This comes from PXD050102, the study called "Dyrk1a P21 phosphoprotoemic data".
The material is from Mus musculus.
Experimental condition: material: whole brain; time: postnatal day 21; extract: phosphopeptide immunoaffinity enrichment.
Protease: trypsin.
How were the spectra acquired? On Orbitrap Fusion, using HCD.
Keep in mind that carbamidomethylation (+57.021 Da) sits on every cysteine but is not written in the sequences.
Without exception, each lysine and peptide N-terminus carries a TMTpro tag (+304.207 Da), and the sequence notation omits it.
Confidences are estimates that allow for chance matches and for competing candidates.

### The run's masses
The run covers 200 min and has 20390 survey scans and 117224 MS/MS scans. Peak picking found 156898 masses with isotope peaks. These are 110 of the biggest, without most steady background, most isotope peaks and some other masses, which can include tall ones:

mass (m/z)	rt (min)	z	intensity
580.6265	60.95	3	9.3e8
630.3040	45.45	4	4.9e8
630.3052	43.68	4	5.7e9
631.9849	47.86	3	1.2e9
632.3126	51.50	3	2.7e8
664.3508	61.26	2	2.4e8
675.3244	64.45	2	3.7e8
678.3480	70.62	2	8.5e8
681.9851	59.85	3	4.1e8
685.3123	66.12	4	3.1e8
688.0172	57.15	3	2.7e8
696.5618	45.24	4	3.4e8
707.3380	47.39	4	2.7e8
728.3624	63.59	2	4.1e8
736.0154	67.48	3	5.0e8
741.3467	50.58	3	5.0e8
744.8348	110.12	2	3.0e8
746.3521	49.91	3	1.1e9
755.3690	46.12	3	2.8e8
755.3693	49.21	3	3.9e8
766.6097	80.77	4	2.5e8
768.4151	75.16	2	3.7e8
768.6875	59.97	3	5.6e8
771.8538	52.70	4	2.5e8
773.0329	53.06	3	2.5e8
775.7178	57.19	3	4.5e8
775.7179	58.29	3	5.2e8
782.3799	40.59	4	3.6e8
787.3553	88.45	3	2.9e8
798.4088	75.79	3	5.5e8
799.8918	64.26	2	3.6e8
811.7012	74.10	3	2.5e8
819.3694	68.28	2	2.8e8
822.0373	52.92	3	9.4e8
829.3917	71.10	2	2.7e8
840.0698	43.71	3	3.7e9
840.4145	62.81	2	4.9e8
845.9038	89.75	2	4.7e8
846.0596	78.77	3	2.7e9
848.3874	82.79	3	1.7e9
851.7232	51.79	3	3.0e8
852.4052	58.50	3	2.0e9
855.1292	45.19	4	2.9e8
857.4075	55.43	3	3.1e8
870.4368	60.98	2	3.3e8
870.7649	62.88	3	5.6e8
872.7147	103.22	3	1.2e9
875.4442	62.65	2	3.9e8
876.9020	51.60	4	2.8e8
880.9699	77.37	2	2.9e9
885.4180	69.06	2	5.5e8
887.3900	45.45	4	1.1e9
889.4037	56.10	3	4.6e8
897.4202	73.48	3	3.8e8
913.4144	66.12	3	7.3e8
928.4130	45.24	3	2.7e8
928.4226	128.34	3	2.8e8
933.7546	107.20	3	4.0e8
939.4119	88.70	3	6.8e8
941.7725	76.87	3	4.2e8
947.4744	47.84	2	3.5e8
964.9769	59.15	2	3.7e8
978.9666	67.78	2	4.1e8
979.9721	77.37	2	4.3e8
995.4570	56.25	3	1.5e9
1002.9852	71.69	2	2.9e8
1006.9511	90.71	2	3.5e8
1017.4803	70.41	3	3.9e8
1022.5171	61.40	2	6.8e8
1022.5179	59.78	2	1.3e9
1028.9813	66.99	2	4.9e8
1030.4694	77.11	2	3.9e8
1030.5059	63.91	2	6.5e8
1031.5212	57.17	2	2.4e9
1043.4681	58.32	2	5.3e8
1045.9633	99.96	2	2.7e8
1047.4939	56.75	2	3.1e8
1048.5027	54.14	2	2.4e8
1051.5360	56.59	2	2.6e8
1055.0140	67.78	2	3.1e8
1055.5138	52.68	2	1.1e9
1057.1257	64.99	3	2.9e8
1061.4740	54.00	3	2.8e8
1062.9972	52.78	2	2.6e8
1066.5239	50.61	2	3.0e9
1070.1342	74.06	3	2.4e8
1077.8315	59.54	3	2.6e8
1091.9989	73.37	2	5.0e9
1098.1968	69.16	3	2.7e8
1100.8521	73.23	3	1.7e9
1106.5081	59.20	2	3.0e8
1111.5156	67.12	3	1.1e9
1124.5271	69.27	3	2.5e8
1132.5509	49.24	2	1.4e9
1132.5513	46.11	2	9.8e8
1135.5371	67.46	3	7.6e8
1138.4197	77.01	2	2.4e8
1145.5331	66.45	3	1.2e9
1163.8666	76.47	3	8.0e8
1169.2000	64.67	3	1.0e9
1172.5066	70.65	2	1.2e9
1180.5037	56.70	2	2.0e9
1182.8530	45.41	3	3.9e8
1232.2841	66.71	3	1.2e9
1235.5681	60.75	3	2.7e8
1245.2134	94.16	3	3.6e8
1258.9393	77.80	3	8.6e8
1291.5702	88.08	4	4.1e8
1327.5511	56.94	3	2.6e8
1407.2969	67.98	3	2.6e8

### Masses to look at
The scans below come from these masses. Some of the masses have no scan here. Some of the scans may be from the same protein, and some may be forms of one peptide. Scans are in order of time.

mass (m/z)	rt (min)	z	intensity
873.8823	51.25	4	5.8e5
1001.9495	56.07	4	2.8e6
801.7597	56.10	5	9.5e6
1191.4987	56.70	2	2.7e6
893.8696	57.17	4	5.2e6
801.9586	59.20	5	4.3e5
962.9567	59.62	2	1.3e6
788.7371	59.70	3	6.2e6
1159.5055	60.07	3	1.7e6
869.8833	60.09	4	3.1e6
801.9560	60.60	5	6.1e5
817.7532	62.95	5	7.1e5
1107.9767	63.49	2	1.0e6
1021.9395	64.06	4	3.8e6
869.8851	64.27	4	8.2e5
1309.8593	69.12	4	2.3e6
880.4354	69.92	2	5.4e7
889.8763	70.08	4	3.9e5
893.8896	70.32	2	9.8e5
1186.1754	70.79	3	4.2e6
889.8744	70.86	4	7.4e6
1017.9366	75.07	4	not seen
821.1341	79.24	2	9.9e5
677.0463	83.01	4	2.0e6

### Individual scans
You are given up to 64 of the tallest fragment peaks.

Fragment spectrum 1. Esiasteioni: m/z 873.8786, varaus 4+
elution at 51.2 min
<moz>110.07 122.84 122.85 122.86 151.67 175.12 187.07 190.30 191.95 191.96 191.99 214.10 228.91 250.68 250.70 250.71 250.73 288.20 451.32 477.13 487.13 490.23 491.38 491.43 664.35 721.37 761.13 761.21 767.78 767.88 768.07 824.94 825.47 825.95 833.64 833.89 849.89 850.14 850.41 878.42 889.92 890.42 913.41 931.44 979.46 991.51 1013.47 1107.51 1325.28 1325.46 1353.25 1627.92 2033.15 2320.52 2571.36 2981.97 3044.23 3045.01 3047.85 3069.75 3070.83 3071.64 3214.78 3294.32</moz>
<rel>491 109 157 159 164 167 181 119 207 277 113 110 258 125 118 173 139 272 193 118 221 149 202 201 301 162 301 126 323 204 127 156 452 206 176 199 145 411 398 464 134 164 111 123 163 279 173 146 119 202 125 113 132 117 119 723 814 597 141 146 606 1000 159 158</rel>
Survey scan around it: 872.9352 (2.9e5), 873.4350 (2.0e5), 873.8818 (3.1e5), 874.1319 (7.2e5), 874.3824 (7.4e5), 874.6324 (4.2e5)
Top candidate: ETEGEEQAQYM(+15.99)HVGS(+79.97)CQHLSSSAEELR
Chance of being right: 50%
Other possibilities: ETEGEEQAQY(+79.97)M(+15.99)HVGSCQHLSSSAEELR (confidence 40%)
The fragments leave the site open.
Source protein: Potassium voltage-gated channel subfamily A member 3 (Kcna3, P16390)
Labelled peaks (best match):
110.07: Imm-H
878.42: y8
850.41: b5
664.35: b3
991.51: y9
288.20: y2
175.12: y1
890.42: y16-H3PO4²⁺ M+1
979.46: b6
721.37: b4
1107.51: b7
889.92: y16-H3PO4²⁺

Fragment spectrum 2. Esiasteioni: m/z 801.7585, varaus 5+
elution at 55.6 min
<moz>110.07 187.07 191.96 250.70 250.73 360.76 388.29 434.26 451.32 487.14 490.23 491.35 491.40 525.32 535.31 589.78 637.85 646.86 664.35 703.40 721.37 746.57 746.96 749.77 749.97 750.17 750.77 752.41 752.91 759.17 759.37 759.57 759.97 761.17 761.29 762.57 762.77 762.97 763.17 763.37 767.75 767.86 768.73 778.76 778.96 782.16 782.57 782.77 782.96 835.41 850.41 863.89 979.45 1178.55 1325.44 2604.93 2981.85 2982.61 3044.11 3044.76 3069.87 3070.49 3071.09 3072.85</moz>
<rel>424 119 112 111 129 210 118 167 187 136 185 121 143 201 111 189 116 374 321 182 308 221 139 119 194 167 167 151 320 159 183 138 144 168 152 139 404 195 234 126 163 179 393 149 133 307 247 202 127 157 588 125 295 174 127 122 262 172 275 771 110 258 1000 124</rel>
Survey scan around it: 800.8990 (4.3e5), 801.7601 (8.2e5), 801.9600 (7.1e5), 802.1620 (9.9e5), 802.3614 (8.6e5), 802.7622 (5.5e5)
Top candidate: ETEGEEQAQYM(+15.99)HVGS(+79.97)CQHLS(+79.97)SSAEELRK
Chance of being right: 25%
Other possibilities: ETEGEEQAQYM(+15.99)HVGS(+79.97)CQHLSS(+79.97)SAEELRK (confidence 20%); ETEGEEQAQY(+79.97)M(+15.99)HVGSCQHLS(+79.97)SSAEELRK (confidence 15%); ETEGEEQAQYM(+15.99)HVGS(+79.97)CQHLSSS(+79.97)AEELRK (confidence 10%)
The fragments leave the site open.
Source protein: Potassium voltage-gated channel subfamily A member 3 (Kcna3, P16390), if the peptide is right
Labelled peaks (best match):
850.41: b5
110.07: Imm-H
646.86: y9-H3PO4²⁺
664.35: b3
721.37: b4
782.16: parent-H3PO4⁵⁺
979.45: b6
360.76: y3²⁺
525.32: y6²⁺
451.32: y1
703.40: y10-H3PO4²⁺
1178.55: b8
434.26: b1
535.31: b2

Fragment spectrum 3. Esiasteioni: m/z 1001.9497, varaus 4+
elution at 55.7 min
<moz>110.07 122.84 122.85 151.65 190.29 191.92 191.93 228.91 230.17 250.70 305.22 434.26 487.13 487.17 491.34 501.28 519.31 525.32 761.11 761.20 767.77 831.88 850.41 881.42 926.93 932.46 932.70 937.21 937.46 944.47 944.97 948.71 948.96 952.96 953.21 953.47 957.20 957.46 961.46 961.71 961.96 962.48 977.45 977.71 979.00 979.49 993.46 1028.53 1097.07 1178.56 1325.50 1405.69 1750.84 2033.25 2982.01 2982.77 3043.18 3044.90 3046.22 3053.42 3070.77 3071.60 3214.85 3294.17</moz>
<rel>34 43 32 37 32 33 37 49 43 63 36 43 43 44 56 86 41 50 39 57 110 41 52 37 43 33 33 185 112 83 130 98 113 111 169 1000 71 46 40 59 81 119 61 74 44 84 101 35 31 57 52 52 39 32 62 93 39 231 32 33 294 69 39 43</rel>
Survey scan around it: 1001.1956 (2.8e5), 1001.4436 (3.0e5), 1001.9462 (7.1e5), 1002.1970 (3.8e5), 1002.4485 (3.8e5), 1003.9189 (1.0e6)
Top candidate: ETEGEEQAQYM(+15.99)HVGSCQHLSS(+79.97)S(+79.97)AEELRK
Chance of being right: 10%
Other possibilities: ETEGEEQAQYM(+15.99)HVGSCQHLS(+79.97)SS(+79.97)AEELRK (confidence 10%); ETEGEEQAQYM(+15.99)HVGSCQHLS(+79.97)S(+79.97)SAEELRK (confidence 10%); ETEGEEQAQYM(+15.99)HVGS(+79.97)CQHLS(+79.97)SSAEELRK (confidence 10%)
The fragments leave the site open.
Source protein: Potassium voltage-gated channel subfamily A member 3 (Kcna3, P16390), if the peptide is right
Labelled peaks (best match):
977.71: parent-H3PO4⁴⁺ M+1
977.45: parent-H3PO4⁴⁺
1178.56: b8
850.41: b5
525.32: y6²⁺
926.93: b13²⁺
434.26: b1
961.46: b6-H2O
305.22: cleaved tag
110.07: Imm-H

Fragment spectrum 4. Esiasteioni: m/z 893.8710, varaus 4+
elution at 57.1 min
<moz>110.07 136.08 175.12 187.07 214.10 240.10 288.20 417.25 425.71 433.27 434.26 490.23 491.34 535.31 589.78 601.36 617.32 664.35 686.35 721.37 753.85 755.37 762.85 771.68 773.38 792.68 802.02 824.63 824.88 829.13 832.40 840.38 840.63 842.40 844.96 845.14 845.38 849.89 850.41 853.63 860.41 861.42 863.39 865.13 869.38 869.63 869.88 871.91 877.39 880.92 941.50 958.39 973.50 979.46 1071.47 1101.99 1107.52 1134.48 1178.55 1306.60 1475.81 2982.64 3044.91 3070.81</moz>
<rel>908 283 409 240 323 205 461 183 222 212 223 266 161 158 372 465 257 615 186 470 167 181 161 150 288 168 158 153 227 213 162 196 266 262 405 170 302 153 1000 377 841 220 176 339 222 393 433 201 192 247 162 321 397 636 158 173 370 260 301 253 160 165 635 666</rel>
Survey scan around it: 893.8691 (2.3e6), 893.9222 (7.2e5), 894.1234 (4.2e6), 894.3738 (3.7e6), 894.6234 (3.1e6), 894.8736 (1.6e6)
Top candidate: ETEGEEQAQYM(+15.99)HVGS(+79.97)CQHLSSS(+79.97)AEELR
Chance of being right: 90%
Other possibilities: ETEGEEQAQYM(+15.99)HVGS(+79.97)CQHLSS(+79.97)SAEELR (confidence 5%)
The fragments leave the site open.
Source protein: Potassium voltage-gated channel subfamily A member 3 (Kcna3, P16390)
Labelled peaks (best match):
850.41: b5
110.07: Imm-H
860.41: y8-H3PO4
979.46: b6
664.35: b3
721.37: b4
288.20: y2
869.88: parent-H3PO4⁴⁺ M+2
175.12: y1
973.50: y9-H3PO4
869.63: parent-H3PO4⁴⁺ M+1
1107.52: b7
958.39: y8
1178.55: b8
773.38: y7-H3PO4
136.08: Imm-Y
617.32: y5
1306.60: b9
187.07: internal EG
434.26: b1
869.38: parent-H3PO4⁴⁺
877.39: b12²⁺
686.35: y6-H3PO4
417.25: y3
832.40: b5-H2O
535.31: b2
1071.47: y9

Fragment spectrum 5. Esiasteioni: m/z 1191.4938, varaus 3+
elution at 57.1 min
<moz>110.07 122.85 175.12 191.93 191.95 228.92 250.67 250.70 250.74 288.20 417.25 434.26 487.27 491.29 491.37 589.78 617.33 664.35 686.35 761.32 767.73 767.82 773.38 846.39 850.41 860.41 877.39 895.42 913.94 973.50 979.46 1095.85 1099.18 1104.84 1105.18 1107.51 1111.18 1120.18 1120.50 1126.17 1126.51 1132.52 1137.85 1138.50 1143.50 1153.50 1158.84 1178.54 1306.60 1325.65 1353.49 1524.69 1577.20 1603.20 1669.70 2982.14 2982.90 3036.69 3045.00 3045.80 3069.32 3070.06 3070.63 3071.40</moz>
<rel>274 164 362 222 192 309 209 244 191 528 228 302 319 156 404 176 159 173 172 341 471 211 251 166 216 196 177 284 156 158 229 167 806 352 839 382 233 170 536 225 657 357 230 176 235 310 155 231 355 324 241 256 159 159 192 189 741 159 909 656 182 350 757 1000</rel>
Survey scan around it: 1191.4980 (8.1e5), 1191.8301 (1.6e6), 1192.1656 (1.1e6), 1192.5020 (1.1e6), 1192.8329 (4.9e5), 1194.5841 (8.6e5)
Same neutral mass as scan 4, at another charge and at about the same time. The peaks in common include that scan's b7, b8, b9, b12²⁺, y1, y2, y3 and y5.
Top candidate: ETEGEEQAQYM(+15.99)HVGS(+79.97)CQHLSSS(+79.97)AEELR
Chance of being right: 85%
Other possibilities: ETEGEEQAQYM(+15.99)HVGS(+79.97)CQHLSS(+79.97)SAEELR (confidence 5%)
The fragments leave the site open.
Source protein: Potassium voltage-gated channel subfamily A member 3 (Kcna3, P16390)
Labelled peaks (best match):
288.20: y2
1107.51: b7
175.12: y1
1306.60: b9
434.26: b1
110.07: Imm-H
773.38: y7-H3PO4
1178.54: b8
979.46: b6
417.25: y3
850.41: b5
860.41: y8-H3PO4
877.39: b12²⁺
664.35: b3
686.35: y6-H3PO4
617.33: y5
973.50: y9-H3PO4
1158.84: parent-H3PO4³⁺

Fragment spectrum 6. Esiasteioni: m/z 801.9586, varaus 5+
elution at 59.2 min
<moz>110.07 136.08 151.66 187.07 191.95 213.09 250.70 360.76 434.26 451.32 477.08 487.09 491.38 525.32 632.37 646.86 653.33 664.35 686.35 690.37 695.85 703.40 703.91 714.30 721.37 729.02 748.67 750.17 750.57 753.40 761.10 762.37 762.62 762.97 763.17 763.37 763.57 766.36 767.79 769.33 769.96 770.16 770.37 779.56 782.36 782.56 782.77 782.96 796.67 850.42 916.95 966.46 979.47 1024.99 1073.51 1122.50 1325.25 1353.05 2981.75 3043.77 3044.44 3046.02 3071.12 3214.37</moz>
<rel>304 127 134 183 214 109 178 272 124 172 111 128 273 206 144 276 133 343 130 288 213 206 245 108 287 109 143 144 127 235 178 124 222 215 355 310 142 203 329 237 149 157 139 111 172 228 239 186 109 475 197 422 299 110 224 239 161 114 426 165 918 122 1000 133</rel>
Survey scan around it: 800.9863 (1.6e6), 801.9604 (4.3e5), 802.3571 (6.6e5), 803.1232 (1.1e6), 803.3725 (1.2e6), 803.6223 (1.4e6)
Top candidate: ETEGEEQAQYM(+15.99)HVGS(+79.97)CQHLSS(+79.97)SAEELRK via the M+1 peak
Chance of being right: 25%
Other possibilities: ETEGEEQAQYM(+15.99)HVGS(+79.97)CQHLS(+79.97)SSAEELRK via the M+1 peak (confidence 20%); ETEGEEQAQYM(+15.99)HVGS(+79.97)CQHLSSS(+79.97)AEELRK via the M+1 peak (confidence 15%); ETEGEEQAQY(+79.97)M(+15.99)HVGSCQHLS(+79.97)SSAEELRK via the M+1 peak (confidence 10%)
The fragments leave the site open.
Source protein: Potassium voltage-gated channel subfamily A member 3 (Kcna3, P16390), if the peptide is right
Labelled peaks (best match):
850.42: b5
664.35: b3
110.07: Imm-H
979.47: b6
721.37: b4
646.86: y9-H3PO4²⁺
360.76: y3²⁺
703.91: y10-H3PO4²⁺ M+1
695.85: y9²⁺
703.40: y10-H3PO4²⁺
525.32: y6²⁺
451.32: y1
136.08: Imm-Y
434.26: b1

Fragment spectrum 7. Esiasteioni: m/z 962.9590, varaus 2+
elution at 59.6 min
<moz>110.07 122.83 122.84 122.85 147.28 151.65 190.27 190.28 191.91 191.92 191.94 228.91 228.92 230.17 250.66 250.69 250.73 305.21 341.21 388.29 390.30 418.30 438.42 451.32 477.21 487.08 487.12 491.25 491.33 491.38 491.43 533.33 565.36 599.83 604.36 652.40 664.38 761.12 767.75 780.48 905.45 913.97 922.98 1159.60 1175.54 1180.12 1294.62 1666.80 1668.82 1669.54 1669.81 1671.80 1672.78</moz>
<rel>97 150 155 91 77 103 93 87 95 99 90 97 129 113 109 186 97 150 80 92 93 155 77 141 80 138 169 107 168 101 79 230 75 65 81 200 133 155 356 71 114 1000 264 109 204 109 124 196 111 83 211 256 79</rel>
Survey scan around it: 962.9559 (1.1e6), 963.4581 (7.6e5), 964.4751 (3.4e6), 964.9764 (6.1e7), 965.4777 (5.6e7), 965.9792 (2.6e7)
Top candidate: LDAS(+79.97)EEEDSNK
Chance of being right: 99%
Other possibilities: none found
Source protein: Zinc finger Ran-binding domain-containing protein 2 (Zranb2, Q9R020)
Labelled peaks:
913.97: parent-H3PO4²⁺
533.33: b2
1175.54: b8-H3PO4
652.40: y3
418.30: b1
305.21: cleaved tag
451.32: y1
1294.62: y9-H3PO4
390.30: a1
604.36: b3
565.36: y2

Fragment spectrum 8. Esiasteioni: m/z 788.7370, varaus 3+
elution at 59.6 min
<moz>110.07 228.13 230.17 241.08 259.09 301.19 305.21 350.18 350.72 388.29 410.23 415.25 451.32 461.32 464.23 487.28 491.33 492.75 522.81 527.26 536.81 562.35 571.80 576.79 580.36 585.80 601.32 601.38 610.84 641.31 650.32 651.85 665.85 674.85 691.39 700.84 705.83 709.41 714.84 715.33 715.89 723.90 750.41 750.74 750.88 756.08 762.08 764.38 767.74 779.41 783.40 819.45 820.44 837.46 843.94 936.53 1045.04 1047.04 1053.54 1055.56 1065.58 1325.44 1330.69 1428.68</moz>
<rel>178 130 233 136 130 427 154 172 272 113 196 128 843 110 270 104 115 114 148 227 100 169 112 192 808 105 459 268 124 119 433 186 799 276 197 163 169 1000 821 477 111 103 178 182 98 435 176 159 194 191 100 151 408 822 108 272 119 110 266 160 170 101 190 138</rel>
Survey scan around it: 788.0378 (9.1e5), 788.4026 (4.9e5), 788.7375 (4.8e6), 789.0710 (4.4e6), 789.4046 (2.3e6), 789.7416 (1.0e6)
Top candidate: DVPETNFSSM(+15.99)VQEEK
Chance of being right: 90%
Other possibilities: none found
Source protein: Prominin-2 (Prom2, Q3UUY6)
Labelled peaks:
709.41: y3
451.32: y1
837.46: y4
580.36: y2
820.44: y4-NH3
936.53: y5
691.39: y3-H2O
410.23: y4-H2O²⁺
562.35: y2-H2O
305.21: cleaved tag
819.45: y4-H2O
585.80: y7²⁺
750.88: y10-H2O²⁺

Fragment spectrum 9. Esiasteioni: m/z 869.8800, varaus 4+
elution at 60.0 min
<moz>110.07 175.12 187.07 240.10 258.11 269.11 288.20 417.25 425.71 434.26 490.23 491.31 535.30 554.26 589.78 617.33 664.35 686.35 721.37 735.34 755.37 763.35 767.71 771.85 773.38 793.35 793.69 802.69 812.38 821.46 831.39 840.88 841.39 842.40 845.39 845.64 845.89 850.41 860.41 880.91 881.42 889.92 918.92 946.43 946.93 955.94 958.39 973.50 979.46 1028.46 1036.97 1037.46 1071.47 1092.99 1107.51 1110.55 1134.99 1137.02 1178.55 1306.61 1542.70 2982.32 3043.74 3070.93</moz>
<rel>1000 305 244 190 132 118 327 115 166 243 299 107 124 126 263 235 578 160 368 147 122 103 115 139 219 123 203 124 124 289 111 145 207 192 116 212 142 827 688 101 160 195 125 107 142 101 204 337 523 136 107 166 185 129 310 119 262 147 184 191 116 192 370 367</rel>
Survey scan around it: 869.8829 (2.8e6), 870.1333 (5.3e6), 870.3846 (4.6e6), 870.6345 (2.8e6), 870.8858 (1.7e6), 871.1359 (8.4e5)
Against scan 4, this peptide measures about 95.96 Da lighter. The peaks in common include that scan's b8, b9, y1, y2, y3, y5, y8 and y9.
Top candidate: ETEGEEQAQYMHVGSCQHLSSS(+79.97)AEELR
Chance of being right: 95%
Other possibilities: none found
Source protein: Potassium voltage-gated channel subfamily A member 3 (Kcna3, P16390)
Labelled peaks:
110.07: Imm-H
850.41: b5
860.41: y8-H3PO4
664.35: b3
979.46: b6
721.37: b4
973.50: y9-H3PO4
288.20: y2
1107.51: b7
175.12: y1
1134.99: b17²⁺
187.07: internal EG
434.26: b1
617.33: y5
773.38: y7-H3PO4
845.64: parent-H3PO4⁴⁺ M+1
958.39: y8
889.92: y16-H3PO4²⁺
1306.61: b9
240.10: internal EQ-H2O
1071.47: y9
1178.55: b8
686.35: y6-H3PO4
845.89: parent-H3PO4⁴⁺ M+2
771.85: y14-H3PO4²⁺
258.11: internal EQ
918.92: b13²⁺
535.30: b2
802.69: b18³⁺
1110.55: y10-H3PO4
269.11: internal MH
845.39: parent-H3PO4⁴⁺
1542.70: y14-H3PO4
417.25: y3
1036.97: y18-H3PO4²⁺

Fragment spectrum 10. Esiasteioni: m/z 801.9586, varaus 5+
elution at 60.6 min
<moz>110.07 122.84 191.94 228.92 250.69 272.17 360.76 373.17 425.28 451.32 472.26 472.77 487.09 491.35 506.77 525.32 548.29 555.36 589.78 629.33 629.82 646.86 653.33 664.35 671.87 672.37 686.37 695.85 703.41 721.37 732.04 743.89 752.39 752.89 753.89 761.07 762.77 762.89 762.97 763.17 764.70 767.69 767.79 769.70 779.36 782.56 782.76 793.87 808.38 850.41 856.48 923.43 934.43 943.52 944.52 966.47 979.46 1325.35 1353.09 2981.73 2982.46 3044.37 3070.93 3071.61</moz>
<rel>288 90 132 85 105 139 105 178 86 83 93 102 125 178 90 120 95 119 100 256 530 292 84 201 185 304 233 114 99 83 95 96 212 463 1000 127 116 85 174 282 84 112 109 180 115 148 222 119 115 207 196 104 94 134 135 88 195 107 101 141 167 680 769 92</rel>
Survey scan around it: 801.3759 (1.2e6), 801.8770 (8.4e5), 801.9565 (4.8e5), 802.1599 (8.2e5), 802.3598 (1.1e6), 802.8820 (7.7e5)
Top candidate: ETEGEEQAQYM(+15.99)HVGS(+79.97)CQHLS(+79.97)SSAEELRK via the M+1 peak
Chance of being right: 30%
Other possibilities: ETEGEEQAQYM(+15.99)HVGS(+79.97)CQHLSS(+79.97)SAEELRK via the M+1 peak (confidence 25%); ETEGEEQAQYM(+15.99)HVGS(+79.97)CQHLSSS(+79.97)AEELRK via the M+1 peak (confidence 10%); ETEGEEQAQY(+79.97)M(+15.99)HVGSCQHLS(+79.97)SSAEELRK via the M+1 peak (confidence 10%)
The fragments leave the site open.
Source protein: Potassium voltage-gated channel subfamily A member 3 (Kcna3, P16390), if the peptide is right
Labelled peaks (best match):
752.89: y10²⁺ M+1
646.86: y9-H3PO4²⁺
110.07: Imm-H
752.39: y10²⁺
850.41: b5
664.35: b3
979.46: b6
525.32: y6²⁺
695.85: y9²⁺
360.76: y3²⁺
703.41: y10-H3PO4²⁺
425.28: y4²⁺
451.32: y1
721.37: b4

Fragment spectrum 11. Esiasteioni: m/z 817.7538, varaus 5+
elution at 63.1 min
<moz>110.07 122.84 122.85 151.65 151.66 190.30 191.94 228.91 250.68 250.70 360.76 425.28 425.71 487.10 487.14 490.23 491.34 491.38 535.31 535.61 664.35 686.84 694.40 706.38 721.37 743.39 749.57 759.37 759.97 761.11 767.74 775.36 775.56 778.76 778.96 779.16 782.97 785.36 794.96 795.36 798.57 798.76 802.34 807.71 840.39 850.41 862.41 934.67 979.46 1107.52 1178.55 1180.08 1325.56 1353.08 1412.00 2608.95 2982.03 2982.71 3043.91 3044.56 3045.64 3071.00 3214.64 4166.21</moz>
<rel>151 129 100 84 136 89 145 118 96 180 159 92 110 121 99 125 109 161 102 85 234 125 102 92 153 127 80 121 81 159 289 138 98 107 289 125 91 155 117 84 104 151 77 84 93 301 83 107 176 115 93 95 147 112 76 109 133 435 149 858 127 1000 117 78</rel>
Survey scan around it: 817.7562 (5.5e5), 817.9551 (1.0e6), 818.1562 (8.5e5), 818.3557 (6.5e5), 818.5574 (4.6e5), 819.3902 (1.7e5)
Top candidate: ETEGEEQAQYM(+15.99)HVGS(+79.97)CQHLS(+79.97)S(+79.97)SAEELRK
Chance of being right: 35%
Other possibilities: ETEGEEQAQY(+79.97)M(+15.99)HVGSCQHLS(+79.97)S(+79.97)SAEELRK (confidence 15%); ETEGEEQAQYM(+15.99)HVGS(+79.97)CQHLSS(+79.97)S(+79.97)AEELRK (confidence 15%); ETEGEEQAQYM(+15.99)HVGS(+79.97)CQHLS(+79.97)SS(+79.97)AEELRK (confidence 10%)
The fragments leave the site open.
Source protein: Potassium voltage-gated channel subfamily A member 3 (Kcna3, P16390), if the peptide is right
Labelled peaks (best match):
850.41: b5
664.35: b3
979.46: b6
360.76: y3²⁺
721.37: b4
110.07: Imm-H
743.39: y10-H3PO4²⁺
686.84: y9-H3PO4²⁺
1107.52: b7
535.31: b2
1178.55: b8
425.28: y4²⁺

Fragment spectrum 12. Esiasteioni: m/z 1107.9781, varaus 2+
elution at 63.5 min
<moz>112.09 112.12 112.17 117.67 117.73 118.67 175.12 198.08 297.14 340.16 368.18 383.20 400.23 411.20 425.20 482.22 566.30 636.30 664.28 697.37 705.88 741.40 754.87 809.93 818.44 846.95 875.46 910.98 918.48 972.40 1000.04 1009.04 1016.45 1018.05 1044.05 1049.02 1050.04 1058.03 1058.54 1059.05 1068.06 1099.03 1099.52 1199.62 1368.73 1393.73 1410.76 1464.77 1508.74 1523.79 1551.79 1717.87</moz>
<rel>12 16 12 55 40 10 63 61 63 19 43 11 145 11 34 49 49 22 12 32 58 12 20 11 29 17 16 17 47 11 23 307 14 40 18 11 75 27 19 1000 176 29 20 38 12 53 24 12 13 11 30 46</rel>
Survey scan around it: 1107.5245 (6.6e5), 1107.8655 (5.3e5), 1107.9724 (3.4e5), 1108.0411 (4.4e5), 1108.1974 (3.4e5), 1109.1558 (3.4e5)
Top candidate: IEREES(+79.97)DGEYDEFGR
Chance of being right: 55%
Other possibilities: none found
Source protein: Zinc finger Ran-binding domain-containing protein 2 (Zranb2, Q9R020), if the peptide is right
Labelled peaks:
175.12: y1
112.09: Imm-R-NH3
972.40: y8

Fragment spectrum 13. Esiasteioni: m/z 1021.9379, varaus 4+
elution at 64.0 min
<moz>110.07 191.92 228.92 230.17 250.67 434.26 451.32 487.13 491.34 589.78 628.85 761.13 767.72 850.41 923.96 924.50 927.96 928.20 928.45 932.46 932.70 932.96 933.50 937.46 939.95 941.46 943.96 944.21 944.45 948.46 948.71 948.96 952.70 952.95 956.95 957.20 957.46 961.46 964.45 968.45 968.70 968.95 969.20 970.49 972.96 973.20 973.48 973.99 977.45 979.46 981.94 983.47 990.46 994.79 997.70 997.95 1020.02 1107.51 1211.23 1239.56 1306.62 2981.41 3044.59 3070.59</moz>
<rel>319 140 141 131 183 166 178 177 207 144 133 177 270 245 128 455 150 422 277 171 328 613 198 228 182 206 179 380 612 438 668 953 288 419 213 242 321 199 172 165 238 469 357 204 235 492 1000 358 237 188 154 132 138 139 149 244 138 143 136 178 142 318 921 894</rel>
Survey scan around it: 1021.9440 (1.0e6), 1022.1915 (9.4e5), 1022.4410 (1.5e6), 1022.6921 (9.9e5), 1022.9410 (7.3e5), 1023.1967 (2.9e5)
Top candidate: ETEGEEQAQYM(+15.99)HVGS(+79.97)CQHLS(+79.97)S(+79.97)SAEELRK
Chance of being right: 15%
Other possibilities: ETEGEEQAQYM(+15.99)HVGSCQHLS(+79.97)S(+79.97)S(+79.97)AEELRK (confidence 10%); ETEGEEQAQYM(+15.99)HVGS(+79.97)CQHLS(+79.97)SS(+79.97)AEELRK (confidence 10%); ETEGEEQAQYM(+15.99)HVGS(+79.97)CQHLSS(+79.97)S(+79.97)AEELRK (confidence 5%)
The fragments leave the site open.
Source protein: Potassium voltage-gated channel subfamily A member 3 (Kcna3, P16390), if the peptide is right
Labelled peaks (best match):
110.07: Imm-H
850.41: b5
979.46: b6
451.32: y1
434.26: b1
1107.51: b7
1306.62: b9

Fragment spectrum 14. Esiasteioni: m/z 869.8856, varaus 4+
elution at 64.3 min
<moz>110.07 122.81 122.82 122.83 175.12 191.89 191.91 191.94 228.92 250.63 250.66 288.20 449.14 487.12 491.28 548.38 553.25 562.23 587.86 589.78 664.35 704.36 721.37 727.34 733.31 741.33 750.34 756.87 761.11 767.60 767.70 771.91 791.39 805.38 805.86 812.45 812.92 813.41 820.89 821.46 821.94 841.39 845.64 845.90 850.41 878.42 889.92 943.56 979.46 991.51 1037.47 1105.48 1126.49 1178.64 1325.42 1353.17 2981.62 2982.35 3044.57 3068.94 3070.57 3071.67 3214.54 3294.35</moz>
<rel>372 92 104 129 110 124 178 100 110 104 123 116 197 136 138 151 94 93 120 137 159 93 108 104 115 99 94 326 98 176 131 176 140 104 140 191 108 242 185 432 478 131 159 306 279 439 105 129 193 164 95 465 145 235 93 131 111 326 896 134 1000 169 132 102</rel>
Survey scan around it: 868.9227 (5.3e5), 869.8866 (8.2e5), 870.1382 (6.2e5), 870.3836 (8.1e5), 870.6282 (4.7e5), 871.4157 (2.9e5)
Same precursor as scan 9, but 4 min later. A modification may sit on another residue here, which would move the fragments between the two sites. The peaks in common include scan 9's b3, b4, b5, b6, y1 and y2.
Top candidate: ETEGEEQAQYMHVGS(+79.97)CQHLSSSAEELR
Chance of being right: 50%
Other possibilities: ETEGEEQAQY(+79.97)MHVGSCQHLSSSAEELR (confidence 40%)
The fragments leave the site open.
Source protein: Potassium voltage-gated channel subfamily A member 3 (Kcna3, P16390)
Labelled peaks (best match):
878.42: y8
110.07: Imm-H
850.41: b5
979.46: b6
991.51: y9
664.35: b3
791.39: y7
288.20: y2
175.12: y1
721.37: b4
889.92: y16-H3PO4²⁺
704.36: y6

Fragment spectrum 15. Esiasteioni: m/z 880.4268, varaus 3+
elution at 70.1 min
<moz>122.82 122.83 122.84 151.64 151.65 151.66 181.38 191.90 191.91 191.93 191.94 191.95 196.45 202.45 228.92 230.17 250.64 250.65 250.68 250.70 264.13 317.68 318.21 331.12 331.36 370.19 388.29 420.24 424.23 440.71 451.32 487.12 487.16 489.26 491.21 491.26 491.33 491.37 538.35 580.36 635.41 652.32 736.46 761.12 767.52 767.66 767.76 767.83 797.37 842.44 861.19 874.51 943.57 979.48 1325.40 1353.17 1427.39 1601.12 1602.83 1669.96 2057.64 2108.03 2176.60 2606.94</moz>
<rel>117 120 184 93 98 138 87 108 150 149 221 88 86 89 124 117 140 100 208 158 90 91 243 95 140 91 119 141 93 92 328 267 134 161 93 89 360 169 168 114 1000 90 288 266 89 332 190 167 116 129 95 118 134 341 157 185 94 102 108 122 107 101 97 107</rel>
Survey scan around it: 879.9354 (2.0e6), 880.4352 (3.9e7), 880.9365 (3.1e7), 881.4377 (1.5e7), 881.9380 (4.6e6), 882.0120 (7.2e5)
Top candidate: DS(+79.97)PITVSDSSESNEATPSK
Chance of being right: 90%
Other possibilities: none found
Source protein: NACHT and WD repeat domain-containing protein 2 (Nwd2, Q6P5U7)
Labelled peaks:
635.41: y3
979.48: b6-H2O
451.32: y1
736.46: y4
318.21: y3²⁺
538.35: y2
489.26: b2-H3PO4
420.24: b1
797.37: b4
331.12: internal ESN

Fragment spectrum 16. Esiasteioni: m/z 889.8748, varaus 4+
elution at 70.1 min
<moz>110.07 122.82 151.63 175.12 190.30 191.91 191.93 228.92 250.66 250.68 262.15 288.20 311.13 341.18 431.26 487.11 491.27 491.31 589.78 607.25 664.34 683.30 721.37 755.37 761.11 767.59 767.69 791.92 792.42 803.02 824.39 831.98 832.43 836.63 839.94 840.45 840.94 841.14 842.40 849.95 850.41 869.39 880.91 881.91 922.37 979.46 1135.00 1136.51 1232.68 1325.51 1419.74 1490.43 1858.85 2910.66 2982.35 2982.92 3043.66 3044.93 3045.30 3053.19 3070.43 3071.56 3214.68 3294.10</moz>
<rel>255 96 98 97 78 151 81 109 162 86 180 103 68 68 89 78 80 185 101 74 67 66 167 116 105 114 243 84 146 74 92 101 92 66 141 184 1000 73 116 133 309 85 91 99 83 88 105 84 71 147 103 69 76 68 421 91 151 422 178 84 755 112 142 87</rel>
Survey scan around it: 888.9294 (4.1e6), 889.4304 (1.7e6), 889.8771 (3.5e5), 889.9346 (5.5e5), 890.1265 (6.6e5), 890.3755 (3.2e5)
Top candidate: ETEGEEQAQYMHVGSCQHLS(+79.97)S(+79.97)SAEELR
Chance of being right: 35%
Other possibilities: ETEGEEQAQYMHVGSCQHLS(+79.97)SS(+79.97)AEELR (confidence 25%); ETEGEEQAQYMHVGSCQHLSS(+79.97)S(+79.97)AEELR (confidence 20%)
The fragments leave the site open.
Source protein: Potassium voltage-gated channel subfamily A member 3 (Kcna3, P16390)
Labelled peaks (best match):
850.41: b5
110.07: Imm-H
721.37: b4
1135.00: b17²⁺
288.20: y2
175.12: y1
979.46: b6
869.39: b12²⁺
607.25: y15³⁺
664.34: b3

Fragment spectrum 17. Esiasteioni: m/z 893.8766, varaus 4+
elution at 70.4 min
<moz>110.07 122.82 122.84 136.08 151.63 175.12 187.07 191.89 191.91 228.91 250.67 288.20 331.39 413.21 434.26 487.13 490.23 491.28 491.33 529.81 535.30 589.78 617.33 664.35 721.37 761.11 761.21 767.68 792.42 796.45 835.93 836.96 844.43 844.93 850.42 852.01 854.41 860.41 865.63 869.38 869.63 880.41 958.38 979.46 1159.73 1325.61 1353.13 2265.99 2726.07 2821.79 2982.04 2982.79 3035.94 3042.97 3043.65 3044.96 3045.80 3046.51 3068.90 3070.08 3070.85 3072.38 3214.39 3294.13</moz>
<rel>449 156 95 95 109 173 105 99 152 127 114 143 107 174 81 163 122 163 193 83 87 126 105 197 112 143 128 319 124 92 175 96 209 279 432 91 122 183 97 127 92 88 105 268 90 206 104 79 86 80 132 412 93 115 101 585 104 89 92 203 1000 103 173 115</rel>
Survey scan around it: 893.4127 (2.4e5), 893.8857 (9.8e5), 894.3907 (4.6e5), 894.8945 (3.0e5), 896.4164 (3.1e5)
Top candidate: ETEGEEQAQYM(+15.99)HVGS(+79.97)CQHLS(+79.97)SSAEELR
Chance of being right: 25%
Other possibilities: ETEGEEQAQYM(+15.99)HVGS(+79.97)CQHLSSS(+79.97)AEELR (confidence 20%); ETEGEEQAQY(+79.97)M(+15.99)HVGSCQHLS(+79.97)SSAEELR (confidence 15%); ETEGEEQAQYM(+15.99)HVGS(+79.97)CQHLSS(+79.97)SAEELR (confidence 10%)
The fragments leave the site open.
Source protein: Potassium voltage-gated channel subfamily A member 3 (Kcna3, P16390), if the peptide is right
Labelled peaks (best match):
110.07: Imm-H
850.42: b5
979.46: b6
664.35: b3
860.41: y8-H3PO4
175.12: y1
288.20: y2
869.38: parent-H3PO4⁴⁺
721.37: b4
617.33: y5
958.38: y8
136.08: Imm-Y
869.63: parent-H3PO4⁴⁺ M+1
535.30: b2
434.26: b1

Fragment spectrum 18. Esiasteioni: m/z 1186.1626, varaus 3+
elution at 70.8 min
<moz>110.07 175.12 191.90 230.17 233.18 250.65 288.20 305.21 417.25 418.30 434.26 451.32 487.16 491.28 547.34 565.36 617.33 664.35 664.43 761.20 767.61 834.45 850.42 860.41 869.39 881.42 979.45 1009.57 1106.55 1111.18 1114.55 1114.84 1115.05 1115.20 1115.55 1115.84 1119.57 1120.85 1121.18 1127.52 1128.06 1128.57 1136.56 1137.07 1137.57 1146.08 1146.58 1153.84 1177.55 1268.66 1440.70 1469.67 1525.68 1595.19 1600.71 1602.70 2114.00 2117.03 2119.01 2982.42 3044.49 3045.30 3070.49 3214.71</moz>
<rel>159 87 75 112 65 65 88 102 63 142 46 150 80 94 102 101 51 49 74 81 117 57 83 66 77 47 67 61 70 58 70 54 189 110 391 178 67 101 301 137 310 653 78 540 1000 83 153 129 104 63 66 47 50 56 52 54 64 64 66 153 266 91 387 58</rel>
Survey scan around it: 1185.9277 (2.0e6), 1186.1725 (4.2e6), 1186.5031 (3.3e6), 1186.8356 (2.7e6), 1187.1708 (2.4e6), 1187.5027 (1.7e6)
Top candidate: ETEGEEQAQYMHVGS(+79.97)CQHLS(+79.97)SSAEELR
Chance of being right: 40%
Other possibilities: ETEGEEQAQYMHVGS(+79.97)CQHLSSS(+79.97)AEELR (confidence 25%); ETEGEEQAQYMHVGS(+79.97)CQHLSS(+79.97)SAEELR (confidence 20%)
The fragments leave the site open.
Source protein: Potassium voltage-gated channel subfamily A member 3 (Kcna3, P16390)
Labelled peaks (best match):
110.07: Imm-H
305.21: cleaved tag
288.20: y2
175.12: y1
850.42: b5
869.39: b12²⁺
979.45: b6
860.41: y8-H3PO4
417.25: y3
1600.71: b11
617.33: y5
664.35: b3
1469.67: b10
434.26: b1

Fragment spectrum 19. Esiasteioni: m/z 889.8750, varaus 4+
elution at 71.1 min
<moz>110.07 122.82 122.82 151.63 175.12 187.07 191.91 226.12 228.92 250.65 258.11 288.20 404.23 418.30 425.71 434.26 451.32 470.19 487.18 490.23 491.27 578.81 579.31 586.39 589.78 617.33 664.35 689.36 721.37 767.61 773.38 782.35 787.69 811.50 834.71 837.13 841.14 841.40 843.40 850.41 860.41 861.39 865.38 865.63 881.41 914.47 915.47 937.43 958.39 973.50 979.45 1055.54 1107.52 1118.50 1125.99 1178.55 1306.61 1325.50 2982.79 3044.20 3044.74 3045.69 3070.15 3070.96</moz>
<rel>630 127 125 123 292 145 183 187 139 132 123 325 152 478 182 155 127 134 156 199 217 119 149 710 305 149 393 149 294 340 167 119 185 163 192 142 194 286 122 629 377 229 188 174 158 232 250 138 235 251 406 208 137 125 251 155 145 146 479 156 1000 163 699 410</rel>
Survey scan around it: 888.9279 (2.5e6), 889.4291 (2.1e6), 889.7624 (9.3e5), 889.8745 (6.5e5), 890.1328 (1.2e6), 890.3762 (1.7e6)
Relative to scan 9, the neutral mass is about 79.98 Da heavier. Recurring here: scan 9's b6, b7, b8, b9, y1, y2, y5 and y8.
Top candidate: ETEGEEQAQYMHVGS(+79.97)CQHLSSS(+79.97)AEELR
Chance of being right: 50%
Other possibilities: ETEGEEQAQYMHVGS(+79.97)CQHLSS(+79.97)SAEELR (confidence 30%); ETEGEEQAQY(+79.97)MHVGSCQHLSSS(+79.97)AEELR (confidence 5%)
The fragments leave the site open.
Source protein: Potassium voltage-gated channel subfamily A member 3 (Kcna3, P16390)
Labelled peaks (best match):
110.07: Imm-H
850.41: b5
979.45: b6
664.35: b3
860.41: y8-H3PO4
288.20: y2
721.37: b4
175.12: y1
1125.99: b17-H3PO4²⁺
973.50: y9-H3PO4
958.39: y8
865.38: parent-H3PO4⁴⁺
865.63: parent-H3PO4⁴⁺ M+1
773.38: y7-H3PO4
434.26: b1
1178.55: b8
617.33: y5
1306.61: b9
1107.52: b7

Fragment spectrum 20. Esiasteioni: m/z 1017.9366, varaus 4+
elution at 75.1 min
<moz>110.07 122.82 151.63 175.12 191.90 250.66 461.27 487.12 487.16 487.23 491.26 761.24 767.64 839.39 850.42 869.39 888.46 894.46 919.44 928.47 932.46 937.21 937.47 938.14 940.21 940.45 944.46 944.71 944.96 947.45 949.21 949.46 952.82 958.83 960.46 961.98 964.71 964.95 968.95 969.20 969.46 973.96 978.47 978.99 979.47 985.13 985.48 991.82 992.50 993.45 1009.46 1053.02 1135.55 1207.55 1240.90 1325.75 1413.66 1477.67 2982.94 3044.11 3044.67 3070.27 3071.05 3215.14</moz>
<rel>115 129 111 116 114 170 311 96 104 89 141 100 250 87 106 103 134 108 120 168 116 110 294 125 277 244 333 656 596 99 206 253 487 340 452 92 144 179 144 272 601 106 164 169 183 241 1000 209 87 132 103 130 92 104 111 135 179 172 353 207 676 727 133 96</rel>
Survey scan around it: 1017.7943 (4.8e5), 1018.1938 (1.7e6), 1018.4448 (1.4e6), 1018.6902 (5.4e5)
Top candidate: unknown

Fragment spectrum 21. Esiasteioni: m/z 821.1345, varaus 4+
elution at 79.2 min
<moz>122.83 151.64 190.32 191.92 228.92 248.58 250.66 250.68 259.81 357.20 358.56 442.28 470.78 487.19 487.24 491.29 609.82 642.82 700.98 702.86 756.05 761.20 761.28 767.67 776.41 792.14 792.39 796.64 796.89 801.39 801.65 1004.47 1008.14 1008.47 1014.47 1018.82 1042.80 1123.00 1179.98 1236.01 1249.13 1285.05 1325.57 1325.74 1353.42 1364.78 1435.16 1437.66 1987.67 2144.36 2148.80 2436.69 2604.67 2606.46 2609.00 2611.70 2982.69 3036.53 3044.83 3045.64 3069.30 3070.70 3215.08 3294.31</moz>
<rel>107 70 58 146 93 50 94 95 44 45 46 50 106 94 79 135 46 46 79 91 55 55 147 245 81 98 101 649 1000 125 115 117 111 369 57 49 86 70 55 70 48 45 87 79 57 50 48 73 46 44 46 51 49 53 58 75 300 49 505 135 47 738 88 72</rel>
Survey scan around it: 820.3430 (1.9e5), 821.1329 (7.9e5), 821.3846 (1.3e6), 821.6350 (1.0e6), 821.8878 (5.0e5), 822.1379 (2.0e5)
Top candidate: ENVEY(+79.97)IEREESDGEYDEFGRK
Chance of being right: 85%
Other possibilities: ENVEYIEREES(+79.97)DGEYDEFGRK (confidence 5%)
The fragments leave the site open.
Source protein: Zinc finger Ran-binding domain-containing protein 2 (Zranb2, Q9R020)
Labelled peaks (best match):
796.89: parent-H3PO4⁴⁺ M+1
796.64: parent-H3PO4⁴⁺
470.78: y5²⁺
702.86: y9²⁺
776.41: b4
1236.01: b17²⁺
609.82: y7²⁺

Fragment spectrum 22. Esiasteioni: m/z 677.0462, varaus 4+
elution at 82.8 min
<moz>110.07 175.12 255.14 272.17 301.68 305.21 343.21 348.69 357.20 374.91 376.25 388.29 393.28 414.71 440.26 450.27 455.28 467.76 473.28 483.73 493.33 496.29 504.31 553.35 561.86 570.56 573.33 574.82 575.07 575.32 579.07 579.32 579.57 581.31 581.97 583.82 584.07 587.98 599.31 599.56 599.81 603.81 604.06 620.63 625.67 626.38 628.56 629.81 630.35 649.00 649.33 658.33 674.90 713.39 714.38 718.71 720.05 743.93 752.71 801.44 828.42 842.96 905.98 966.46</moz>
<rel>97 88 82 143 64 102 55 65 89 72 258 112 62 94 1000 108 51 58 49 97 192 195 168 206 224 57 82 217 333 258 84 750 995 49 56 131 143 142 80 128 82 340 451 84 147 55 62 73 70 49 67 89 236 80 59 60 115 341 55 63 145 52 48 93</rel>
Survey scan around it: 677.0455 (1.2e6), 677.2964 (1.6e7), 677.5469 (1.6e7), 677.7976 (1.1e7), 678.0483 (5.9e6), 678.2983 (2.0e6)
Top candidate: no peptide assigned

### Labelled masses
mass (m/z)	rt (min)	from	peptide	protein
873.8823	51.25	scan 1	ETEGEEQAQYM(+15.99)HVGS(+79.97)CQHLSSSAEELR (site uncertain)	Kcna3
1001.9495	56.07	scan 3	ETEGEEQAQYM(+15.99)HVGSCQHLSS(+79.97)S(+79.97)AEELRK (only a guess)	Kcna3, if the peptide is right
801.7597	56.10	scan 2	ETEGEEQAQYM(+15.99)HVGS(+79.97)CQHLS(+79.97)SSAEELRK (only a guess)	Kcna3, if the peptide is right
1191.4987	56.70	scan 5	ETEGEEQAQYM(+15.99)HVGS(+79.97)CQHLSSS(+79.97)AEELR (site uncertain)	Kcna3
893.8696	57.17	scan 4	ETEGEEQAQYM(+15.99)HVGS(+79.97)CQHLSSS(+79.97)AEELR (site uncertain)	Kcna3
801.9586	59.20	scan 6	ETEGEEQAQYM(+15.99)HVGS(+79.97)CQHLSS(+79.97)SAEELRK via the M+1 peak (only a guess)	Kcna3, if the peptide is right
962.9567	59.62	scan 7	LDAS(+79.97)EEEDSNK	Zranb2
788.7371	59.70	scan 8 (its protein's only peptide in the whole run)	DVPETNFSSM(+15.99)VQEEK	Prom2 (rests on one peptide)
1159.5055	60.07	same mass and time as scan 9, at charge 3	ETEGEEQAQYMHVGSCQHLSSS(+79.97)AEELR	Kcna3
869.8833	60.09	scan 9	ETEGEEQAQYMHVGSCQHLSSS(+79.97)AEELR	Kcna3
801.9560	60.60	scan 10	ETEGEEQAQYM(+15.99)HVGS(+79.97)CQHLS(+79.97)SSAEELRK via the M+1 peak (only a guess)	Kcna3, if the peptide is right
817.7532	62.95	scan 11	ETEGEEQAQYM(+15.99)HVGS(+79.97)CQHLS(+79.97)S(+79.97)SAEELRK (only a guess)	Kcna3, if the peptide is right
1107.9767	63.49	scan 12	IEREES(+79.97)DGEYDEFGR (uncertain)	Zranb2, if the peptide is right
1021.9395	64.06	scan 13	ETEGEEQAQYM(+15.99)HVGS(+79.97)CQHLS(+79.97)S(+79.97)SAEELRK (only a guess)	Kcna3, if the peptide is right
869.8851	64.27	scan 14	ETEGEEQAQYMHVGS(+79.97)CQHLSSSAEELR (site uncertain)	Kcna3
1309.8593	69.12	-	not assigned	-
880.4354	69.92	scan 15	DS(+79.97)PITVSDSSESNEATPSK	Nwd2
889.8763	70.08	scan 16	ETEGEEQAQYMHVGSCQHLS(+79.97)S(+79.97)SAEELR (site uncertain)	Kcna3
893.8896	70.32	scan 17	ETEGEEQAQYM(+15.99)HVGS(+79.97)CQHLS(+79.97)SSAEELR (only a guess)	Kcna3, if the peptide is right
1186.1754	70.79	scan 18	ETEGEEQAQYMHVGS(+79.97)CQHLS(+79.97)SSAEELR (site uncertain)	Kcna3
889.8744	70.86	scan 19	ETEGEEQAQYMHVGS(+79.97)CQHLSSS(+79.97)AEELR (site uncertain)	Kcna3
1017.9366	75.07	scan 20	not assigned	-
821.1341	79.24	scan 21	ENVEY(+79.97)IEREESDGEYDEFGRK (site uncertain)	Zranb2
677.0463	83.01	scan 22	not assigned	-

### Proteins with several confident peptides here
- Scans 7 and 21: 2 peptides of Zinc finger Ran-binding domain-containing protein 2 (Zranb2, Q9R020). These scans cover residues 110-130 and 185-195 of its 330 residues. Scan 12 may belong here too.